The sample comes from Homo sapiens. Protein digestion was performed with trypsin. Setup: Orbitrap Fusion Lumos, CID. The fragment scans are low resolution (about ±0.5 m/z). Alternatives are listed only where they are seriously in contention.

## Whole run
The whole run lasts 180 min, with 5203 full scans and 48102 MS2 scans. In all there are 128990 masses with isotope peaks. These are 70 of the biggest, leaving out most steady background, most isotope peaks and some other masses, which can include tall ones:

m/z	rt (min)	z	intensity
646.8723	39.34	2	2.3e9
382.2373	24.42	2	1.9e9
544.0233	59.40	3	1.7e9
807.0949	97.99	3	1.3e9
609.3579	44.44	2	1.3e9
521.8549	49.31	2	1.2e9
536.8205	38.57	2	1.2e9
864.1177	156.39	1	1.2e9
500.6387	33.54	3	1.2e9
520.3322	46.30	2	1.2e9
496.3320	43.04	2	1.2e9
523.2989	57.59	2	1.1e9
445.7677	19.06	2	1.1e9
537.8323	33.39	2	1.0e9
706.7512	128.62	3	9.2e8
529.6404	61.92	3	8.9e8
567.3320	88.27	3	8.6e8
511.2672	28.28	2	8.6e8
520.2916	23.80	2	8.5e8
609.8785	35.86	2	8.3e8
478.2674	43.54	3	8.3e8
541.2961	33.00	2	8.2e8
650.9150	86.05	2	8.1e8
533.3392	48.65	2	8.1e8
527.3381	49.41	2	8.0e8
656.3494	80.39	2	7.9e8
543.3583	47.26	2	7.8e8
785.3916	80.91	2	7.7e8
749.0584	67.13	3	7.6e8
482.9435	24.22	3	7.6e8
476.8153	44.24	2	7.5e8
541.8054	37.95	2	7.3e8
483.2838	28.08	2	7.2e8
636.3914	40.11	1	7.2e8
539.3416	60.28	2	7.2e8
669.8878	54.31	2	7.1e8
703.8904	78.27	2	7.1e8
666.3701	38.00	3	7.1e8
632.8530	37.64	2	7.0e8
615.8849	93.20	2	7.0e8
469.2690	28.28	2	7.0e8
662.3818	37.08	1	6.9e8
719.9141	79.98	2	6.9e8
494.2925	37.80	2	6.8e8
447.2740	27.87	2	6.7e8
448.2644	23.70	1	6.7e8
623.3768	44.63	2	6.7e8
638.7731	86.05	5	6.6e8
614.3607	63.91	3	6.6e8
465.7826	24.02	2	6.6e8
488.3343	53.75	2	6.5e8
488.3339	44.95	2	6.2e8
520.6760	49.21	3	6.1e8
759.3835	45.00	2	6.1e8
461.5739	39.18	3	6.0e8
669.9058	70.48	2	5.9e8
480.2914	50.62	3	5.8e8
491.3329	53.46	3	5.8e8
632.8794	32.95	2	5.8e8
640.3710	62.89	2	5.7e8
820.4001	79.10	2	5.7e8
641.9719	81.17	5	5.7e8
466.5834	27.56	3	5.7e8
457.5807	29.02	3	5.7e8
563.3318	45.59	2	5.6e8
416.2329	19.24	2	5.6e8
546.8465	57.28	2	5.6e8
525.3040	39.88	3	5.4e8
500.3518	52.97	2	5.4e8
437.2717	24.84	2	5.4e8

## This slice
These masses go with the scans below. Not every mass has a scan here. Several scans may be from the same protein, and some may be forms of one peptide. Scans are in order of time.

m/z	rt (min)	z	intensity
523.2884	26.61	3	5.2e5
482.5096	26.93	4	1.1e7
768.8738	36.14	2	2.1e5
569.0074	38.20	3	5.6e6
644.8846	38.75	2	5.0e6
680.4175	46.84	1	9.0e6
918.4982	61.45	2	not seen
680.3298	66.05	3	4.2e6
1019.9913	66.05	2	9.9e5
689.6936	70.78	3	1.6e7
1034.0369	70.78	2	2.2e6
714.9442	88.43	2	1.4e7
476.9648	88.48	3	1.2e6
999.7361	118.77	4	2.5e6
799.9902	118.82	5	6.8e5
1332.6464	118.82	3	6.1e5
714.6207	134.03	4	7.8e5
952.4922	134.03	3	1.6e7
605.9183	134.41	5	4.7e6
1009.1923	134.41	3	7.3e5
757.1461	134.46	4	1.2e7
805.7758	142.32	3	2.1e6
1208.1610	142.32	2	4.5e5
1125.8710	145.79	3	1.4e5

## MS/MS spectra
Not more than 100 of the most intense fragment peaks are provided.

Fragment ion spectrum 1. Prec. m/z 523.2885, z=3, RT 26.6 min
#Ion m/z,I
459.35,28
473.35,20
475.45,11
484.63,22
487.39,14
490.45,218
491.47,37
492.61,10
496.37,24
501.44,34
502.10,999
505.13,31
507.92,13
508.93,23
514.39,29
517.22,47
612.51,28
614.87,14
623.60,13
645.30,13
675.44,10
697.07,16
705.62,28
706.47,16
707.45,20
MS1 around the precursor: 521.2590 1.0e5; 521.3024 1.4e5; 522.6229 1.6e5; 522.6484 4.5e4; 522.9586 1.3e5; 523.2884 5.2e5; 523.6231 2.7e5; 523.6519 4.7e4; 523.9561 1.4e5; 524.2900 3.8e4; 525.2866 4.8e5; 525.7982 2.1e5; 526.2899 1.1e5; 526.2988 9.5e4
First choice: [+229.1629]-DK[+229.1629]NESLTM[+15.9949]R
Estimated confidence: 90%
Other candidates: none in contention
Ions assigned: 612.51 -> y8^2

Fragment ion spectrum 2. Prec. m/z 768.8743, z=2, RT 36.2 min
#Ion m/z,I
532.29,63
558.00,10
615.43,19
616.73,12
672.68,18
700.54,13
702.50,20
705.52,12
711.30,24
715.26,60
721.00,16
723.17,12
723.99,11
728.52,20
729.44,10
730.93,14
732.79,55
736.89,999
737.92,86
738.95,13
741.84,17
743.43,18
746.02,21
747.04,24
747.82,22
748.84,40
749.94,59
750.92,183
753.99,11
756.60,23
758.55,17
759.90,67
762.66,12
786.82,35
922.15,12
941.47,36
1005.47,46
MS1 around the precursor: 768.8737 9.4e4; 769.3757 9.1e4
First choice: [+229.1629]-AWQGAM[+15.9949]DAGAASR
Estimated confidence: 90%
Other candidates: none in contention
Ions assigned: 532.29 -> y6, 759.90 -> prec-H2O^2, 1005.47 -> b7

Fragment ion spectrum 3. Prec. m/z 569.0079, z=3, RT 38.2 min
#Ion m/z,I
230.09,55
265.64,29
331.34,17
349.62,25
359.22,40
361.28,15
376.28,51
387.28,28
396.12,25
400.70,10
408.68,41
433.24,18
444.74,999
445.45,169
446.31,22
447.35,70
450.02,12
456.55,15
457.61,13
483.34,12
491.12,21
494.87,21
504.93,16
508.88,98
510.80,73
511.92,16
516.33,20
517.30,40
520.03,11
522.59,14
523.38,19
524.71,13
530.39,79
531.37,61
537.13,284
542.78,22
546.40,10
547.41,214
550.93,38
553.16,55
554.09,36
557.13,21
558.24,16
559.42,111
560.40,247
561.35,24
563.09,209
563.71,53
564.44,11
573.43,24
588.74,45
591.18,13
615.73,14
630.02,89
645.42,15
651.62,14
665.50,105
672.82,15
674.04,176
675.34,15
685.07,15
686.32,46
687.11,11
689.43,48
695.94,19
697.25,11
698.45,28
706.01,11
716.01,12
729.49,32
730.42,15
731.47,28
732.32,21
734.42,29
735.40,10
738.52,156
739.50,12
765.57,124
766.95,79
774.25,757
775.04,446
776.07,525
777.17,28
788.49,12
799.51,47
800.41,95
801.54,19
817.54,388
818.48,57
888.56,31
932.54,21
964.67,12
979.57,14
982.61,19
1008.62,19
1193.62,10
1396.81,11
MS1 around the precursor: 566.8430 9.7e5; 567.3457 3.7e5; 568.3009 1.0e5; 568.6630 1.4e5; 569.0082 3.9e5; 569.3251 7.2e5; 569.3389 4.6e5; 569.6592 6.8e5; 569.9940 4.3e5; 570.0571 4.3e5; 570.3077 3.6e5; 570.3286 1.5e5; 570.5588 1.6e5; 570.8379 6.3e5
First choice: [+229.1629]-EGK[+229.1629]DQELAK[+229.1629]
Estimated confidence: 99%
Other candidates: none in contention
Ions assigned: 359.22 -> b1, 376.28 -> y1, 387.28 -> b3^2, 444.74 -> b4^2, 447.35 -> y2, 508.88 -> b5^2, 560.40 -> y3, 561.35 -> y3 isotope, 563.09 -> prec-H2O^3, 573.43 -> b6^2, 630.02 -> b7^2, 665.50 -> b8^2, 674.04 -> y8^2, 689.43 -> y4, 799.51 -> y5-H2O, 800.41 -> y5-NH3, 801.54 -> y5-NH3 isotope, 817.54 -> y5, 818.48 -> y5 isotope, 888.56 -> b4, 932.54 -> y6

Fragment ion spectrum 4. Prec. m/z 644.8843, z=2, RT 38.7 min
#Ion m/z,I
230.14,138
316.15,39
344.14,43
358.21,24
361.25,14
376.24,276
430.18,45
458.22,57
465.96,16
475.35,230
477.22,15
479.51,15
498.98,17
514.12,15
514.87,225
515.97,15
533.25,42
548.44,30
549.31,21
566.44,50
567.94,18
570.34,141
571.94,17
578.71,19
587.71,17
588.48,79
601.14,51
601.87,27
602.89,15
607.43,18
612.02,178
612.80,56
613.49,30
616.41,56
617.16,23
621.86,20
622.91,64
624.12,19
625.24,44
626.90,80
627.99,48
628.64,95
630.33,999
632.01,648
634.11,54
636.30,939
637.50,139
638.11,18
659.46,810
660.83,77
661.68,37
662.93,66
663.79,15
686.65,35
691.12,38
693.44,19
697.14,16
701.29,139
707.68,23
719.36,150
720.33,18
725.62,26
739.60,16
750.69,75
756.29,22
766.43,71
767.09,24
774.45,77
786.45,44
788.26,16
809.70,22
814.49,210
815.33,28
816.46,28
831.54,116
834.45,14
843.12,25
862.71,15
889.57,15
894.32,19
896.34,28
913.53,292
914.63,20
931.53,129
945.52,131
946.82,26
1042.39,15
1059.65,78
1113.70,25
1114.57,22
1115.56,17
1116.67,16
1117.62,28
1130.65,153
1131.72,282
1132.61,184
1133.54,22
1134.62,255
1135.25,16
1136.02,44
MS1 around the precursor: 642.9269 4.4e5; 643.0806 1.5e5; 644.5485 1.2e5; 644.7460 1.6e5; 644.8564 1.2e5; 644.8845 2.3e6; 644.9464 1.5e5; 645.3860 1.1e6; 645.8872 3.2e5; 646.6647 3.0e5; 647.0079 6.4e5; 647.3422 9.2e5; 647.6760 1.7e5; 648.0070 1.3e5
First choice: [+229.1629]-NNGDAIVK[+229.1629]
Estimated confidence: 99%
Other candidates: none in contention
Ions assigned: 316.15 -> a1, 344.14 -> b1, 358.21 -> y1-H2O, 376.24 -> y1, 430.18 -> a2, 458.22 -> b2, 475.35 -> y2, 570.34 -> y3-H2O, 588.48 -> y3, 630.33 -> b4, 636.30 -> prec-H2O^2, 659.46 -> y4, 701.29 -> b5, 774.45 -> y5, 786.45 -> a6, 814.49 -> b6 or y6-NH3, 831.54 -> y6, 913.53 -> b7, 914.63 -> b7 isotope, 945.52 -> y7

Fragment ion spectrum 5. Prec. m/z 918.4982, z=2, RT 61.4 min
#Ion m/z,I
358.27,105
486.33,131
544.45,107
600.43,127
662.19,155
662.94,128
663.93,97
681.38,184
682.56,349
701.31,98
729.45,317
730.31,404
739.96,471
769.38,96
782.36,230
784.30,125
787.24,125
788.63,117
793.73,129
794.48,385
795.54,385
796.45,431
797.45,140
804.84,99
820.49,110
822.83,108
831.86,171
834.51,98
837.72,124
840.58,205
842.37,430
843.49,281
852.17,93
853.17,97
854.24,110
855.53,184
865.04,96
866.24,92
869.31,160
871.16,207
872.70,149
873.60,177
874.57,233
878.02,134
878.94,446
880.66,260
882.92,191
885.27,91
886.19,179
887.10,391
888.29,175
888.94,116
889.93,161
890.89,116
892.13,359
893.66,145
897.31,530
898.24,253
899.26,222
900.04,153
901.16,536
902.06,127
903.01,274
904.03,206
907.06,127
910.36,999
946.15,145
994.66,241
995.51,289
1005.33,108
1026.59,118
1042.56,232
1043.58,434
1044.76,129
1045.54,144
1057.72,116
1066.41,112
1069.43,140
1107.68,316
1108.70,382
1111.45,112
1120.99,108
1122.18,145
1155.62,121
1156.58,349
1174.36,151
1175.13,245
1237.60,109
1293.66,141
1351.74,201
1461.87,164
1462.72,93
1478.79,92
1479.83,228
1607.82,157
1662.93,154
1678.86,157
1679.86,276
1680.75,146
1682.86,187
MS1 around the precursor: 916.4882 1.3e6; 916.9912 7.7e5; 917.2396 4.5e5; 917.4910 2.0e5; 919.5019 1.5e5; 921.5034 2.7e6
First choice: [+229.1629]-QQNELAELHANLAR
Estimated confidence: 99%
Other candidates: none in contention
Ions assigned: 358.27 -> b1, 486.33 -> b2, 544.45 -> y5, 600.43 -> b3, 681.38 -> y6, 682.56 -> b10^2, 701.31 -> a4, 729.45 -> b4, 739.96 -> y13^2, 794.48 -> y7, 842.37 -> b5, 843.49 -> b5 isotope, 910.36 -> prec-NH3^2, 994.66 -> y9, 1042.56 -> b7, 1107.68 -> y10, 1155.62 -> b8, 1478.79 -> y13

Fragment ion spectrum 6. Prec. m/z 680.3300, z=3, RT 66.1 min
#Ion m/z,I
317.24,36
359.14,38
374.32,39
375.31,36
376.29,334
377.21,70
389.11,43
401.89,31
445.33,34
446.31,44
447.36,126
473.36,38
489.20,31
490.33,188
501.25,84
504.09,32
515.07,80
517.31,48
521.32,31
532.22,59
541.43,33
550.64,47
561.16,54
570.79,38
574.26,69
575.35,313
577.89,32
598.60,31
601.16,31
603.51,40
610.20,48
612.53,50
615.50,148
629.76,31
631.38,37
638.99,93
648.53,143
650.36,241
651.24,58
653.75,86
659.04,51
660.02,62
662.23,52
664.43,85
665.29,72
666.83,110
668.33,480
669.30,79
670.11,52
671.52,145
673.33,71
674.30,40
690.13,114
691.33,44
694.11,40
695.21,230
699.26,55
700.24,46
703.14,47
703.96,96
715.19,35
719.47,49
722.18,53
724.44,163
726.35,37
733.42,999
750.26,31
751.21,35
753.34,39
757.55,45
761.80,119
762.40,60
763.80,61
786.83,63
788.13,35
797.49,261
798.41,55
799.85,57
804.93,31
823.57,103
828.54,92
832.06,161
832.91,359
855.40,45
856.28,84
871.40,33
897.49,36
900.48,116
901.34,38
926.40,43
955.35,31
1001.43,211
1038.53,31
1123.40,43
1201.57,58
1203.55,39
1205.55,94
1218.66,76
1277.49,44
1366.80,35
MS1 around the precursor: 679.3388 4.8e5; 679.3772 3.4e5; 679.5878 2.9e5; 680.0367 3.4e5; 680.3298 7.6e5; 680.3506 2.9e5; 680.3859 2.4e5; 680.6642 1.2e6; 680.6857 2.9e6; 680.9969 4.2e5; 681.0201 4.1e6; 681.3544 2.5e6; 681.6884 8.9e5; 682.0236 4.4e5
First choice: [+229.1629]-EGNC[+57.0215]PLTC[+57.0215]DLC[+57.0215]NK[+229.1629]
Estimated confidence: 99%
Other candidates: none in contention
Ions assigned: 359.14 -> b1, 376.29 -> y1, 377.21 -> y1 isotope, 490.33 -> y2, 501.25 -> b7^2, 638.99 -> b9^2, 650.36 -> y3, 651.24 -> y3 isotope, 666.83 -> y9-NH3^2 or y9-H2O^2, 673.33 -> b4-NH3, 674.30 -> b4-NH3 isotope, 695.21 -> b10^2, 823.57 -> b12-H2O^2, 900.48 -> b6, 901.34 -> b6 isotope, 1001.43 -> b7, 1038.53 -> y6

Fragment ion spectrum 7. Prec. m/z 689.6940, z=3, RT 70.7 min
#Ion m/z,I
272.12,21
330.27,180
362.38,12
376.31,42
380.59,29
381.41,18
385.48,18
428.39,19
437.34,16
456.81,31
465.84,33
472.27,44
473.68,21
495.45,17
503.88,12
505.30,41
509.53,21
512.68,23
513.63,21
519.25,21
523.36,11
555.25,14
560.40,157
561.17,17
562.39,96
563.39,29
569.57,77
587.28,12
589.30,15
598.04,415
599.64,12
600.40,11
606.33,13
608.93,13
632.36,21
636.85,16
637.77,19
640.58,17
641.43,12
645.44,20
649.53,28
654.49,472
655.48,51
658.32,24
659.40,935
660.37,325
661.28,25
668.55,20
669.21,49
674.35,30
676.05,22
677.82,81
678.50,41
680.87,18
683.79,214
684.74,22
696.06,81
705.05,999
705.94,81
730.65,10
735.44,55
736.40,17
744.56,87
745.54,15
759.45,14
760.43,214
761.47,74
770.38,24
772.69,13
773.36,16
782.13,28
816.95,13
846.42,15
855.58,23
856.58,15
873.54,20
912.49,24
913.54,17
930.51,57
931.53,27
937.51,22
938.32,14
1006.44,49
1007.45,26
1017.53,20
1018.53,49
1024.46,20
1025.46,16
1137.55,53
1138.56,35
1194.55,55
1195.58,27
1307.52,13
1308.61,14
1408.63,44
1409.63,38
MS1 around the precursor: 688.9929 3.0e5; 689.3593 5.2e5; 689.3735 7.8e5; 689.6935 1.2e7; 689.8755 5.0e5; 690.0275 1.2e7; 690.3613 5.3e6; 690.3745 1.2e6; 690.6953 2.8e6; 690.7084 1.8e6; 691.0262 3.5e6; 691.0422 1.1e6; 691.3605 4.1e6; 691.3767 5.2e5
First choice: [+229.1629]-GMTSESDSIGLTPGEK[+229.1629]
Estimated confidence: 99%
Other candidates: none in contention
Ions assigned: 330.27 -> y4^2, 376.31 -> y1, 465.84 -> y7^2, 505.30 -> y2, 512.68 -> b8^2, 519.25 -> b3, 560.40 -> b9-H2O^2, 562.39 -> y3, 563.39 -> y3 isotope, 598.04 -> b10^2, 654.49 -> b11^2, 659.40 -> y4, 660.37 -> y4 isotope, 683.79 -> prec-H2O^3, 696.06 -> b12-H2O^2, 705.05 -> b12^2, 735.44 -> b5, 736.40 -> b5 isotope, 744.56 -> b13-H2O^2, 760.43 -> y5, 761.47 -> y5 isotope, 855.58 -> y6-H2O, 856.58 -> y6-H2O isotope, 873.54 -> y6, 912.49 -> y7-H2O, 913.54 -> y7-H2O isotope, 930.51 -> y7, 931.53 -> y7 isotope, 937.51 -> b7, 938.32 -> b7 isotope, 1006.44 -> b8-H2O, 1007.45 -> b8-H2O isotope, 1024.46 -> b8, 1025.46 -> b8 isotope, 1137.55 -> b9, 1138.56 -> b9 isotope, 1194.55 -> b10, 1195.58 -> b10 isotope, 1408.63 -> b12, 1409.63 -> b12 isotope

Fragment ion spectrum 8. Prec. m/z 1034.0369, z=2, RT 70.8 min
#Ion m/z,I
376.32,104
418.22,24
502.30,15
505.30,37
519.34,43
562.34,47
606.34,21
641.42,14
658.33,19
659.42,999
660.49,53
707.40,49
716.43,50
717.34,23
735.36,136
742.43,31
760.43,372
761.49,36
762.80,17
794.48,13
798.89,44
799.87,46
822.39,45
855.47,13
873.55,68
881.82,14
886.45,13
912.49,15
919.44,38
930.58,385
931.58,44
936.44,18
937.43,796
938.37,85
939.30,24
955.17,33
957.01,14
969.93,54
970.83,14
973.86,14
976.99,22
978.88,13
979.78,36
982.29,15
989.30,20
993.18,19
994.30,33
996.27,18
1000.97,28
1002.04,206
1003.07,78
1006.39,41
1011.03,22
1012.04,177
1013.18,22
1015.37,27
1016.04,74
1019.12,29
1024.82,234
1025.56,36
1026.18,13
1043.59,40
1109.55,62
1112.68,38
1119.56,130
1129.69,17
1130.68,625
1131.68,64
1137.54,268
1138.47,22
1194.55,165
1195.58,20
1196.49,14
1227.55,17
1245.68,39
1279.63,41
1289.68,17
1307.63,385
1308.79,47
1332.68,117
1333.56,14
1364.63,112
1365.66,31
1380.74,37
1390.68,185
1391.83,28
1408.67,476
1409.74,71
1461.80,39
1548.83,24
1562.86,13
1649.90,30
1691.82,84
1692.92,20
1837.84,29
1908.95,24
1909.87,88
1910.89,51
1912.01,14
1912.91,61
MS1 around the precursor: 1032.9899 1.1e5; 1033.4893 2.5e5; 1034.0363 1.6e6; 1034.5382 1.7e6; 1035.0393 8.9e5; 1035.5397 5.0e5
The same neutral mass as scan 7, in a different charge state and at about the same time. The peaks in common include scan 7's b12, y1, y2, y3, y4, y5, y6 and y7.
First choice: [+229.1629]-GMTSESDSIGLTPGEK[+229.1629]
Estimated confidence: 99%
Other candidates: none in contention
Ions assigned: 376.32 -> y1, 418.22 -> b2, 505.30 -> y2, 519.34 -> b3, 562.34 -> y3, 606.34 -> b4, 659.42 -> y4, 660.49 -> y4 isotope, 707.40 -> a5, 735.36 -> b5, 742.43 -> y5-H2O, 760.43 -> y5, 761.49 -> y5 isotope, 822.39 -> b6, 873.55 -> y6, 919.44 -> b7-H2O, 930.58 -> y7, 931.58 -> y7 isotope, 937.43 -> b7, 938.37 -> b7 isotope, 1006.39 -> b8-H2O, 1024.82 -> prec-H2O^2, 1043.59 -> y8, 1109.55 -> a9, 1112.68 -> y9-H2O, 1119.56 -> b9-H2O, 1130.68 -> y9, 1131.68 -> y9 isotope, 1137.54 -> b9, 1138.47 -> b9 isotope, 1194.55 -> b10, 1195.58 -> b10 isotope, 1245.68 -> y10, 1279.63 -> a11, 1289.68 -> b11-H2O, 1307.63 -> b11, 1308.79 -> b11 isotope, 1332.68 -> y11, 1333.56 -> y11 isotope, 1380.74 -> a12, 1390.68 -> b12-H2O, 1391.83 -> b12-H2O isotope, 1408.67 -> b12, 1409.74 -> b12 isotope, 1461.80 -> y12, 1548.83 -> y13, 1649.90 -> y14, 1691.82 -> b15, 1692.92 -> b15 isotope

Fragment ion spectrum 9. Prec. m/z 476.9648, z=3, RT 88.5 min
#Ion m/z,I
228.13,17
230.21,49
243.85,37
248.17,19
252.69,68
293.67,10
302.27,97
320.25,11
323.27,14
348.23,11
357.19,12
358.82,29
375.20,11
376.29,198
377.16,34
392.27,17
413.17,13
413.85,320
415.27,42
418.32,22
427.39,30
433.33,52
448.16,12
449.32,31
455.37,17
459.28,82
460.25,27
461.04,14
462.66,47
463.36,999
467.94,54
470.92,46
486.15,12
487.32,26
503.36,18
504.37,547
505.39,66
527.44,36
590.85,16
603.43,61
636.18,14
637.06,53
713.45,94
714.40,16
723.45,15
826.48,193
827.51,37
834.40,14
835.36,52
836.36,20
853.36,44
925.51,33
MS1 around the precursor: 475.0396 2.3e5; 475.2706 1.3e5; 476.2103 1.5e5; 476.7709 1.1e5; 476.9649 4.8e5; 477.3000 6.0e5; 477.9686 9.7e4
First choice: [+229.1629]-IDPSALVQK[+229.1629]
Estimated confidence: 99%
Other candidates: none in contention
Ions assigned: 252.69 -> y2^2, 302.27 -> y3^2, 358.82 -> y4^2, 376.29 -> y1, 377.16 -> y1 isotope, 413.85 -> b6^2, 463.36 -> b7^2, 487.32 -> y2-NH3, 504.37 -> y2, 505.39 -> y2 isotope, 603.43 -> y3, 713.45 -> b5, 714.40 -> b5 isotope, 826.48 -> b6, 827.51 -> b6 isotope, 925.51 -> b7

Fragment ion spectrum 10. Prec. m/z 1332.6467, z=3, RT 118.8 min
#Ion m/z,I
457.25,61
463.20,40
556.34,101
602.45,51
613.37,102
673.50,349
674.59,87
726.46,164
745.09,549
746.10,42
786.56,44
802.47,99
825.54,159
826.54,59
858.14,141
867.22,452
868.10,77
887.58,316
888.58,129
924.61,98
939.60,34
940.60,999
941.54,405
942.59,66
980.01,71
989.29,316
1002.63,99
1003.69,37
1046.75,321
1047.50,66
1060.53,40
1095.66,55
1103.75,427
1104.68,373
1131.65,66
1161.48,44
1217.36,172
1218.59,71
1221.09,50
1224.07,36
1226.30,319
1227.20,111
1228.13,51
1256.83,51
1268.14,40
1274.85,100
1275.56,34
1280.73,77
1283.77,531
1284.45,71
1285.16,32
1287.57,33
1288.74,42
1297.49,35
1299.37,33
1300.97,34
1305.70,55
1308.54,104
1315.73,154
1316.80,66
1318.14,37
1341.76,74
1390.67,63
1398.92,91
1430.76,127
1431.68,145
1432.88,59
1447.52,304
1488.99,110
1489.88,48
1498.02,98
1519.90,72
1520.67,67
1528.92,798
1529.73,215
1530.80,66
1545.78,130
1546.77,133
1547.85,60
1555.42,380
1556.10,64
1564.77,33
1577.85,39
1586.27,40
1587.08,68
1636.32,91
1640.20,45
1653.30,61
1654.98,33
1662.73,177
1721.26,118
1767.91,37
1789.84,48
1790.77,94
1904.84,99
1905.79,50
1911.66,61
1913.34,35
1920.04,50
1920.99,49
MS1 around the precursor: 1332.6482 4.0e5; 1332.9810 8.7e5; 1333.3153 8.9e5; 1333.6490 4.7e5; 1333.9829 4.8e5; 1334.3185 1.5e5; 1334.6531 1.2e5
First choice: [+229.1629]-GGLVGLVDYPDDDEDDDEDEDK[+229.1629]EDTLPLSK[+229.1629]
Estimated confidence: 99%
Other candidates: none in contention
Ions assigned: 457.25 -> b3, 463.20 -> y2, 556.34 -> b4, 613.37 -> b5, 673.50 -> y4, 674.59 -> y4 isotope, 726.46 -> b6, 745.09 -> y9^2, 786.56 -> y5, 802.47 -> y10^2, 825.54 -> b7, 826.54 -> b7 isotope, 867.22 -> y11^2, 887.58 -> y6, 888.58 -> y6 isotope, 924.61 -> y12^2, 940.60 -> b8, 941.54 -> b8 isotope, 989.29 -> y13^2, 1002.63 -> y7, 1003.69 -> y7 isotope, 1046.75 -> y14^2, 1103.75 -> b9 or y15^2, 1131.65 -> y8, 1161.48 -> y16^2, 1226.30 -> y17^2, 1274.85 -> y18-H2O^2, 1283.77 -> y18^2, 1315.73 -> b11, 1316.80 -> b11 isotope, 1398.92 -> y20^2, 1430.76 -> b12, 1447.52 -> y21^2, 1488.99 -> y9, 1489.88 -> y9 isotope, 1498.02 -> b23^2, 1528.92 -> y22^2, 1545.78 -> b13, 1546.77 -> b13 isotope, 1555.42 -> b24^2, 1586.27 -> y23^2, 1653.30 -> b26-H2O^2, 1662.73 -> b26^2, 1721.26 -> y26^2, 1789.84 -> b15, 1904.84 -> b16, 1905.79 -> b16 isotope

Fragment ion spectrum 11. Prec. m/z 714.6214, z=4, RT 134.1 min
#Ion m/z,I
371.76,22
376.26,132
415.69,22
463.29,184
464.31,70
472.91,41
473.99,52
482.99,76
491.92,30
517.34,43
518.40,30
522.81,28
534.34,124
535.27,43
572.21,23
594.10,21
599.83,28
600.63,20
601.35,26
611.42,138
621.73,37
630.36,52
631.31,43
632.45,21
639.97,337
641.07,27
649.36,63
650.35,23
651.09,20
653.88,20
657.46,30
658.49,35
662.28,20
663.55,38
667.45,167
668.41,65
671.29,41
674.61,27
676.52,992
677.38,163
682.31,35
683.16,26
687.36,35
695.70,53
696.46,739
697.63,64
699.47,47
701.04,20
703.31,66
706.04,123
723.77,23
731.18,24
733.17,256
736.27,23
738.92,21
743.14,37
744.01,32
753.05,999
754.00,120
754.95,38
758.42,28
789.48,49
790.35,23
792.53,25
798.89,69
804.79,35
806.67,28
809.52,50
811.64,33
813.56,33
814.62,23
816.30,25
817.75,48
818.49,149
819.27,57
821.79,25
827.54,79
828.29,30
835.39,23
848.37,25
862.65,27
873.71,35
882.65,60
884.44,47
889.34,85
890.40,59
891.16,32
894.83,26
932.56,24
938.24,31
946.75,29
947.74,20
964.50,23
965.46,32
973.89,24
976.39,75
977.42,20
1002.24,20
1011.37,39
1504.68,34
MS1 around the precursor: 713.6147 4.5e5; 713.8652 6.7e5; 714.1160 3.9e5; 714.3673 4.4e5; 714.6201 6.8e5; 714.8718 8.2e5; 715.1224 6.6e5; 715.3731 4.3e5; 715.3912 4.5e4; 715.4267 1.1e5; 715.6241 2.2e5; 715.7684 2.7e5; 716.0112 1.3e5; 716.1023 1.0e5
First choice: [+229.1629]-SSLSC[+57.0215]SLQEGLIPGSQFWDASK[+229.1629]
Estimated confidence: 99%
Other candidates: none in contention
Ions assigned: 376.26 -> y1, 463.29 -> y2, 464.31 -> y2 isotope, 534.34 -> y3, 535.27 -> y3 isotope, 611.42 -> b9^2, 639.97 -> b10^2, 649.36 -> y4, 650.35 -> y4 isotope, 667.45 -> y10-H2O^2, 676.52 -> y10^2, 696.46 -> b11^2, 733.17 -> y11^2, 753.05 -> b12^2, 789.48 -> y12^2, 835.39 -> y5, 882.65 -> y14^2, 1504.68 -> b12

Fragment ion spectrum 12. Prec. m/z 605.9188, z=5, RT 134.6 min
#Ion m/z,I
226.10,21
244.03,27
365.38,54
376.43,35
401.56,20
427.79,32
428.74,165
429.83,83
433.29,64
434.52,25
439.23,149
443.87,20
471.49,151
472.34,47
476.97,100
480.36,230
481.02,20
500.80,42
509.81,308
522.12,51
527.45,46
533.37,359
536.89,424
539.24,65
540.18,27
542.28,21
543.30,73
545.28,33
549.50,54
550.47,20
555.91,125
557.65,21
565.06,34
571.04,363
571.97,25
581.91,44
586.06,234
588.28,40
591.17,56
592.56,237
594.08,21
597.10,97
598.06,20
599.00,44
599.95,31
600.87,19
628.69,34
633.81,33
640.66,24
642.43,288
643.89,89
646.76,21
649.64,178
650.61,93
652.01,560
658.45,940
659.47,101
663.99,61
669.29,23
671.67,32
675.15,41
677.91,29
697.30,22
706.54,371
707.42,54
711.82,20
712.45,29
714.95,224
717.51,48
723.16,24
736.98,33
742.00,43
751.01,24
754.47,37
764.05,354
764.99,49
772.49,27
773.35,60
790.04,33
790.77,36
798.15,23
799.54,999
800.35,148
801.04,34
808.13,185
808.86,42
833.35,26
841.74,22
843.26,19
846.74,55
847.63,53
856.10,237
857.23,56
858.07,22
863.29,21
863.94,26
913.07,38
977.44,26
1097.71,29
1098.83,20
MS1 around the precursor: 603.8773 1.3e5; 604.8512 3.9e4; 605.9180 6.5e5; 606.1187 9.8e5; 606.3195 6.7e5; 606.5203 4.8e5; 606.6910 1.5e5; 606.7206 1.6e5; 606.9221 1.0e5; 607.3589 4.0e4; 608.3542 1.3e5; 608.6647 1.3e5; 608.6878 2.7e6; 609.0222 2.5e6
First choice: [+229.1629]-EFASHLQQLQDALNELTEEHSK[+229.1629]
Estimated confidence: 99%
Other candidates: none in contention
Ions assigned: 480.36 -> y6^2, 536.89 -> y7^2, 586.06 -> b8^2, 642.43 -> b9^2, 658.45 -> y9^2, 706.54 -> b10^2, 714.95 -> y10^2, 764.05 -> b11^2, 799.54 -> b12^2, 808.13 -> y12^2, 856.10 -> b13^2

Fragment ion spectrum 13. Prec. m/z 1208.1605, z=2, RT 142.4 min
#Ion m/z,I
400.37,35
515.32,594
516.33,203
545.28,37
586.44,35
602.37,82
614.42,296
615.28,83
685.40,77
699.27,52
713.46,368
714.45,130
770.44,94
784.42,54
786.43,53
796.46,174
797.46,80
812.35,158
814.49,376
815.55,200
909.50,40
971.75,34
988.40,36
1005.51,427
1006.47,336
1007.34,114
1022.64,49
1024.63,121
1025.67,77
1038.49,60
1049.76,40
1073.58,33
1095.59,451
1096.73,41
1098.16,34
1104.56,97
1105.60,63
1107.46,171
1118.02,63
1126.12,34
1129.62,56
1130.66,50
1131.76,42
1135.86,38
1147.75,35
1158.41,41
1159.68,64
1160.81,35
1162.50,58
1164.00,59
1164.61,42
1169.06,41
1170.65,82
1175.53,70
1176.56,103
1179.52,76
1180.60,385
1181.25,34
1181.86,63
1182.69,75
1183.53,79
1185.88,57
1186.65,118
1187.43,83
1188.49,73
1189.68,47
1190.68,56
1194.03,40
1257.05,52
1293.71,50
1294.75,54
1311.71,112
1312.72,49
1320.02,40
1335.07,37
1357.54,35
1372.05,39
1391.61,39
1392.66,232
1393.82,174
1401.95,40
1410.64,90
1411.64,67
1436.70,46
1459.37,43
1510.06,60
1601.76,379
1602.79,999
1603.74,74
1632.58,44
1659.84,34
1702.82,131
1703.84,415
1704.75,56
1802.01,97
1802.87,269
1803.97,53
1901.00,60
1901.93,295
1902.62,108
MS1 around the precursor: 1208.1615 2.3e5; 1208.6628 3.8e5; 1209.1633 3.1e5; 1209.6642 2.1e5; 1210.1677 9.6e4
First choice: [+229.1629]-VADVVTPLWTVPYAEQLER
Estimated confidence: 99%
Other candidates: none in contention
Ions assigned: 400.37 -> b2, 515.32 -> b3, 516.33 -> b3 isotope, 545.28 -> y4, 586.44 -> a4, 614.42 -> b4, 615.28 -> b4 isotope, 685.40 -> a5, 713.46 -> b5, 714.45 -> b5 isotope, 786.43 -> a6, 796.46 -> b6-H2O, 797.46 -> b6-H2O isotope, 814.49 -> b6, 815.55 -> b6 isotope, 988.40 -> y8-NH3, 1005.51 -> y8, 1006.47 -> y8 isotope, 1024.63 -> b8, 1025.67 -> b8 isotope, 1104.56 -> y9, 1105.60 -> y9 isotope, 1182.69 -> a9, 1293.71 -> b10-H2O, 1311.71 -> b10, 1312.72 -> b10 isotope, 1391.61 -> y11, 1601.76 -> y13, 1702.82 -> y14, 1802.01 -> y15, 1901.00 -> y16

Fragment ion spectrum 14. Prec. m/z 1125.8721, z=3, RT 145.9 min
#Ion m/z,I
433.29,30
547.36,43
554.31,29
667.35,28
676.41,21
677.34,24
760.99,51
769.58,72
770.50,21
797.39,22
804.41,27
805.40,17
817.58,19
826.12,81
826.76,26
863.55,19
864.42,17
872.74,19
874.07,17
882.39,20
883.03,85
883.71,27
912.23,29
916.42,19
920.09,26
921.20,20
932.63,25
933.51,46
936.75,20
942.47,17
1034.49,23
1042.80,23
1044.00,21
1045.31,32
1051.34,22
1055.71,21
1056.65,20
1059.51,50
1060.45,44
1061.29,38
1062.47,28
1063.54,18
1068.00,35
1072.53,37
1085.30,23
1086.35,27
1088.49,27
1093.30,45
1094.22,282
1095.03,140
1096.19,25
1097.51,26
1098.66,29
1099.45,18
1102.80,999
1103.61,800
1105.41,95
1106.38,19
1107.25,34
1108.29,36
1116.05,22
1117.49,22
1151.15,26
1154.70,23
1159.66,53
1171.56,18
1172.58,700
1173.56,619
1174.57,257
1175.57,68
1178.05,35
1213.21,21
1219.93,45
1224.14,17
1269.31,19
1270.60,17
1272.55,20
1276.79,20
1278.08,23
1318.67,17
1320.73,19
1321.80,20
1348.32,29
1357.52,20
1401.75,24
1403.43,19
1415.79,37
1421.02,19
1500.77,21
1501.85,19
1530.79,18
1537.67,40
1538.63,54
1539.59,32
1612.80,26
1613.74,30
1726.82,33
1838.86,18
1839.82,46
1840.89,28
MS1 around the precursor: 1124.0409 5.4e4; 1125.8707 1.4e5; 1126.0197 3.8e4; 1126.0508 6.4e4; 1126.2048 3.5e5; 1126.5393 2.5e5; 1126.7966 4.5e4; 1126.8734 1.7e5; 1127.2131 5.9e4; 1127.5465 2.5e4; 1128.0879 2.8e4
First choice: [+229.1629]-TFFGDDFIPN[+0.9840]DILIGC[+57.0215]EEEEQENGK[+229.1629]
Estimated confidence: 90%
Other candidates: none in contention
Ions assigned: 433.29 -> y2, 547.36 -> y3, 676.41 -> y4, 797.39 -> b5, 804.41 -> y5, 805.40 -> y5 isotope, 826.12 -> y12^2, 920.09 -> b14^2, 933.51 -> y6, 1059.51 -> b7, 1102.80 -> y17^2, 1172.58 -> b8, 1173.56 -> b8 isotope, 1500.77 -> b24^2, 1537.67 -> y11, 1612.80 -> b12, 1613.74 -> b12 isotope

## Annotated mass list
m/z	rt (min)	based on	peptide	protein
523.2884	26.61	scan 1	[+229.1629]-DK[+229.1629]NESLTM[+15.9949]R	NUMA1
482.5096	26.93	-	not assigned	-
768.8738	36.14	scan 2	[+229.1629]-AWQGAM[+15.9949]DAGAASR	SAFB2
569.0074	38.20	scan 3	[+229.1629]-EGK[+229.1629]DQELAK[+229.1629]	NUMA1
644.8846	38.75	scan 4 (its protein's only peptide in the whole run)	[+229.1629]-NNGDAIVK[+229.1629]	RBM12B (rests on one peptide)
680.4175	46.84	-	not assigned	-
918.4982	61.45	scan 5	[+229.1629]-QQNELAELHANLAR	NUMA1
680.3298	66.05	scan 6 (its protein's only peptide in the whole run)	[+229.1629]-EGNC[+57.0215]PLTC[+57.0215]DLC[+57.0215]NK[+229.1629]	PRDM10 (rests on one peptide)
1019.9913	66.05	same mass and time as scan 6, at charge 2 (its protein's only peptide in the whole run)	[+229.1629]-EGNC[+57.0215]PLTC[+57.0215]DLC[+57.0215]NK[+229.1629]	PRDM10 (rests on one peptide)
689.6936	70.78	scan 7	[+229.1629]-GMTSESDSIGLTPGEK[+229.1629]	MSH6
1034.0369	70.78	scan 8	[+229.1629]-GMTSESDSIGLTPGEK[+229.1629]	MSH6
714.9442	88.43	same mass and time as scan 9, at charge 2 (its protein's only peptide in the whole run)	[+229.1629]-IDPSALVQK[+229.1629]	SLX9 (rests on one peptide)
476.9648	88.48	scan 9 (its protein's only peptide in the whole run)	[+229.1629]-IDPSALVQK[+229.1629]	SLX9 (rests on one peptide)
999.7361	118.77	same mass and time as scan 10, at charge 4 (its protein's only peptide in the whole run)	[+229.1629]-GGLVGLVDYPDDDEDDDEDEDK[+229.1629]EDTLPLSK[+229.1629]	PPP4R3A (rests on one peptide)
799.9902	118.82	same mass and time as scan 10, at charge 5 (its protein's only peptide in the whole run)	[+229.1629]-GGLVGLVDYPDDDEDDDEDEDK[+229.1629]EDTLPLSK[+229.1629]	PPP4R3A (rests on one peptide)
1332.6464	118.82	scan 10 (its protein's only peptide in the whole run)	[+229.1629]-GGLVGLVDYPDDDEDDDEDEDK[+229.1629]EDTLPLSK[+229.1629]	PPP4R3A (rests on one peptide)
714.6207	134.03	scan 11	[+229.1629]-SSLSC[+57.0215]SLQEGLIPGSQFWDASK[+229.1629]	MSH6
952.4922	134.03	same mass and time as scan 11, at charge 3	[+229.1629]-SSLSC[+57.0215]SLQEGLIPGSQFWDASK[+229.1629]	MSH6
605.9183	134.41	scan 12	[+229.1629]-EFASHLQQLQDALNELTEEHSK[+229.1629]	NUMA1
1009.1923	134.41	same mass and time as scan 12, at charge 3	[+229.1629]-EFASHLQQLQDALNELTEEHSK[+229.1629]	NUMA1
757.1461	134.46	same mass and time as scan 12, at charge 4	[+229.1629]-EFASHLQQLQDALNELTEEHSK[+229.1629]	NUMA1
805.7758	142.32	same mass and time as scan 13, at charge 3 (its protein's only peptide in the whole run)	[+229.1629]-VADVVTPLWTVPYAEQLER	TRMT2A (rests on one peptide)
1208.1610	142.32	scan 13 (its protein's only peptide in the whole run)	[+229.1629]-VADVVTPLWTVPYAEQLER	TRMT2A (rests on one peptide)
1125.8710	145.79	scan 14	[+229.1629]-TFFGDDFIPN[+0.9840]DILIGC[+57.0215]EEEEQENGK[+229.1629]	MSH6

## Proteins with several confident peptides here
- Scans 1, 3, 5 and 12: 4 peptides of Nuclear mitotic apparatus protein 1 (NUMA1, Q14980). These scans cover residues 283-291, 329-350, 870-883 and 1060-1068 of its 2115 residues.
- Scans 7, 8, 11 and 14: 3 peptides of DNA mismatch repair protein Msh6 (MSH6, P52701). These scans cover residues 611-632, 661-676 and 1102-1126 of its 1360 residues.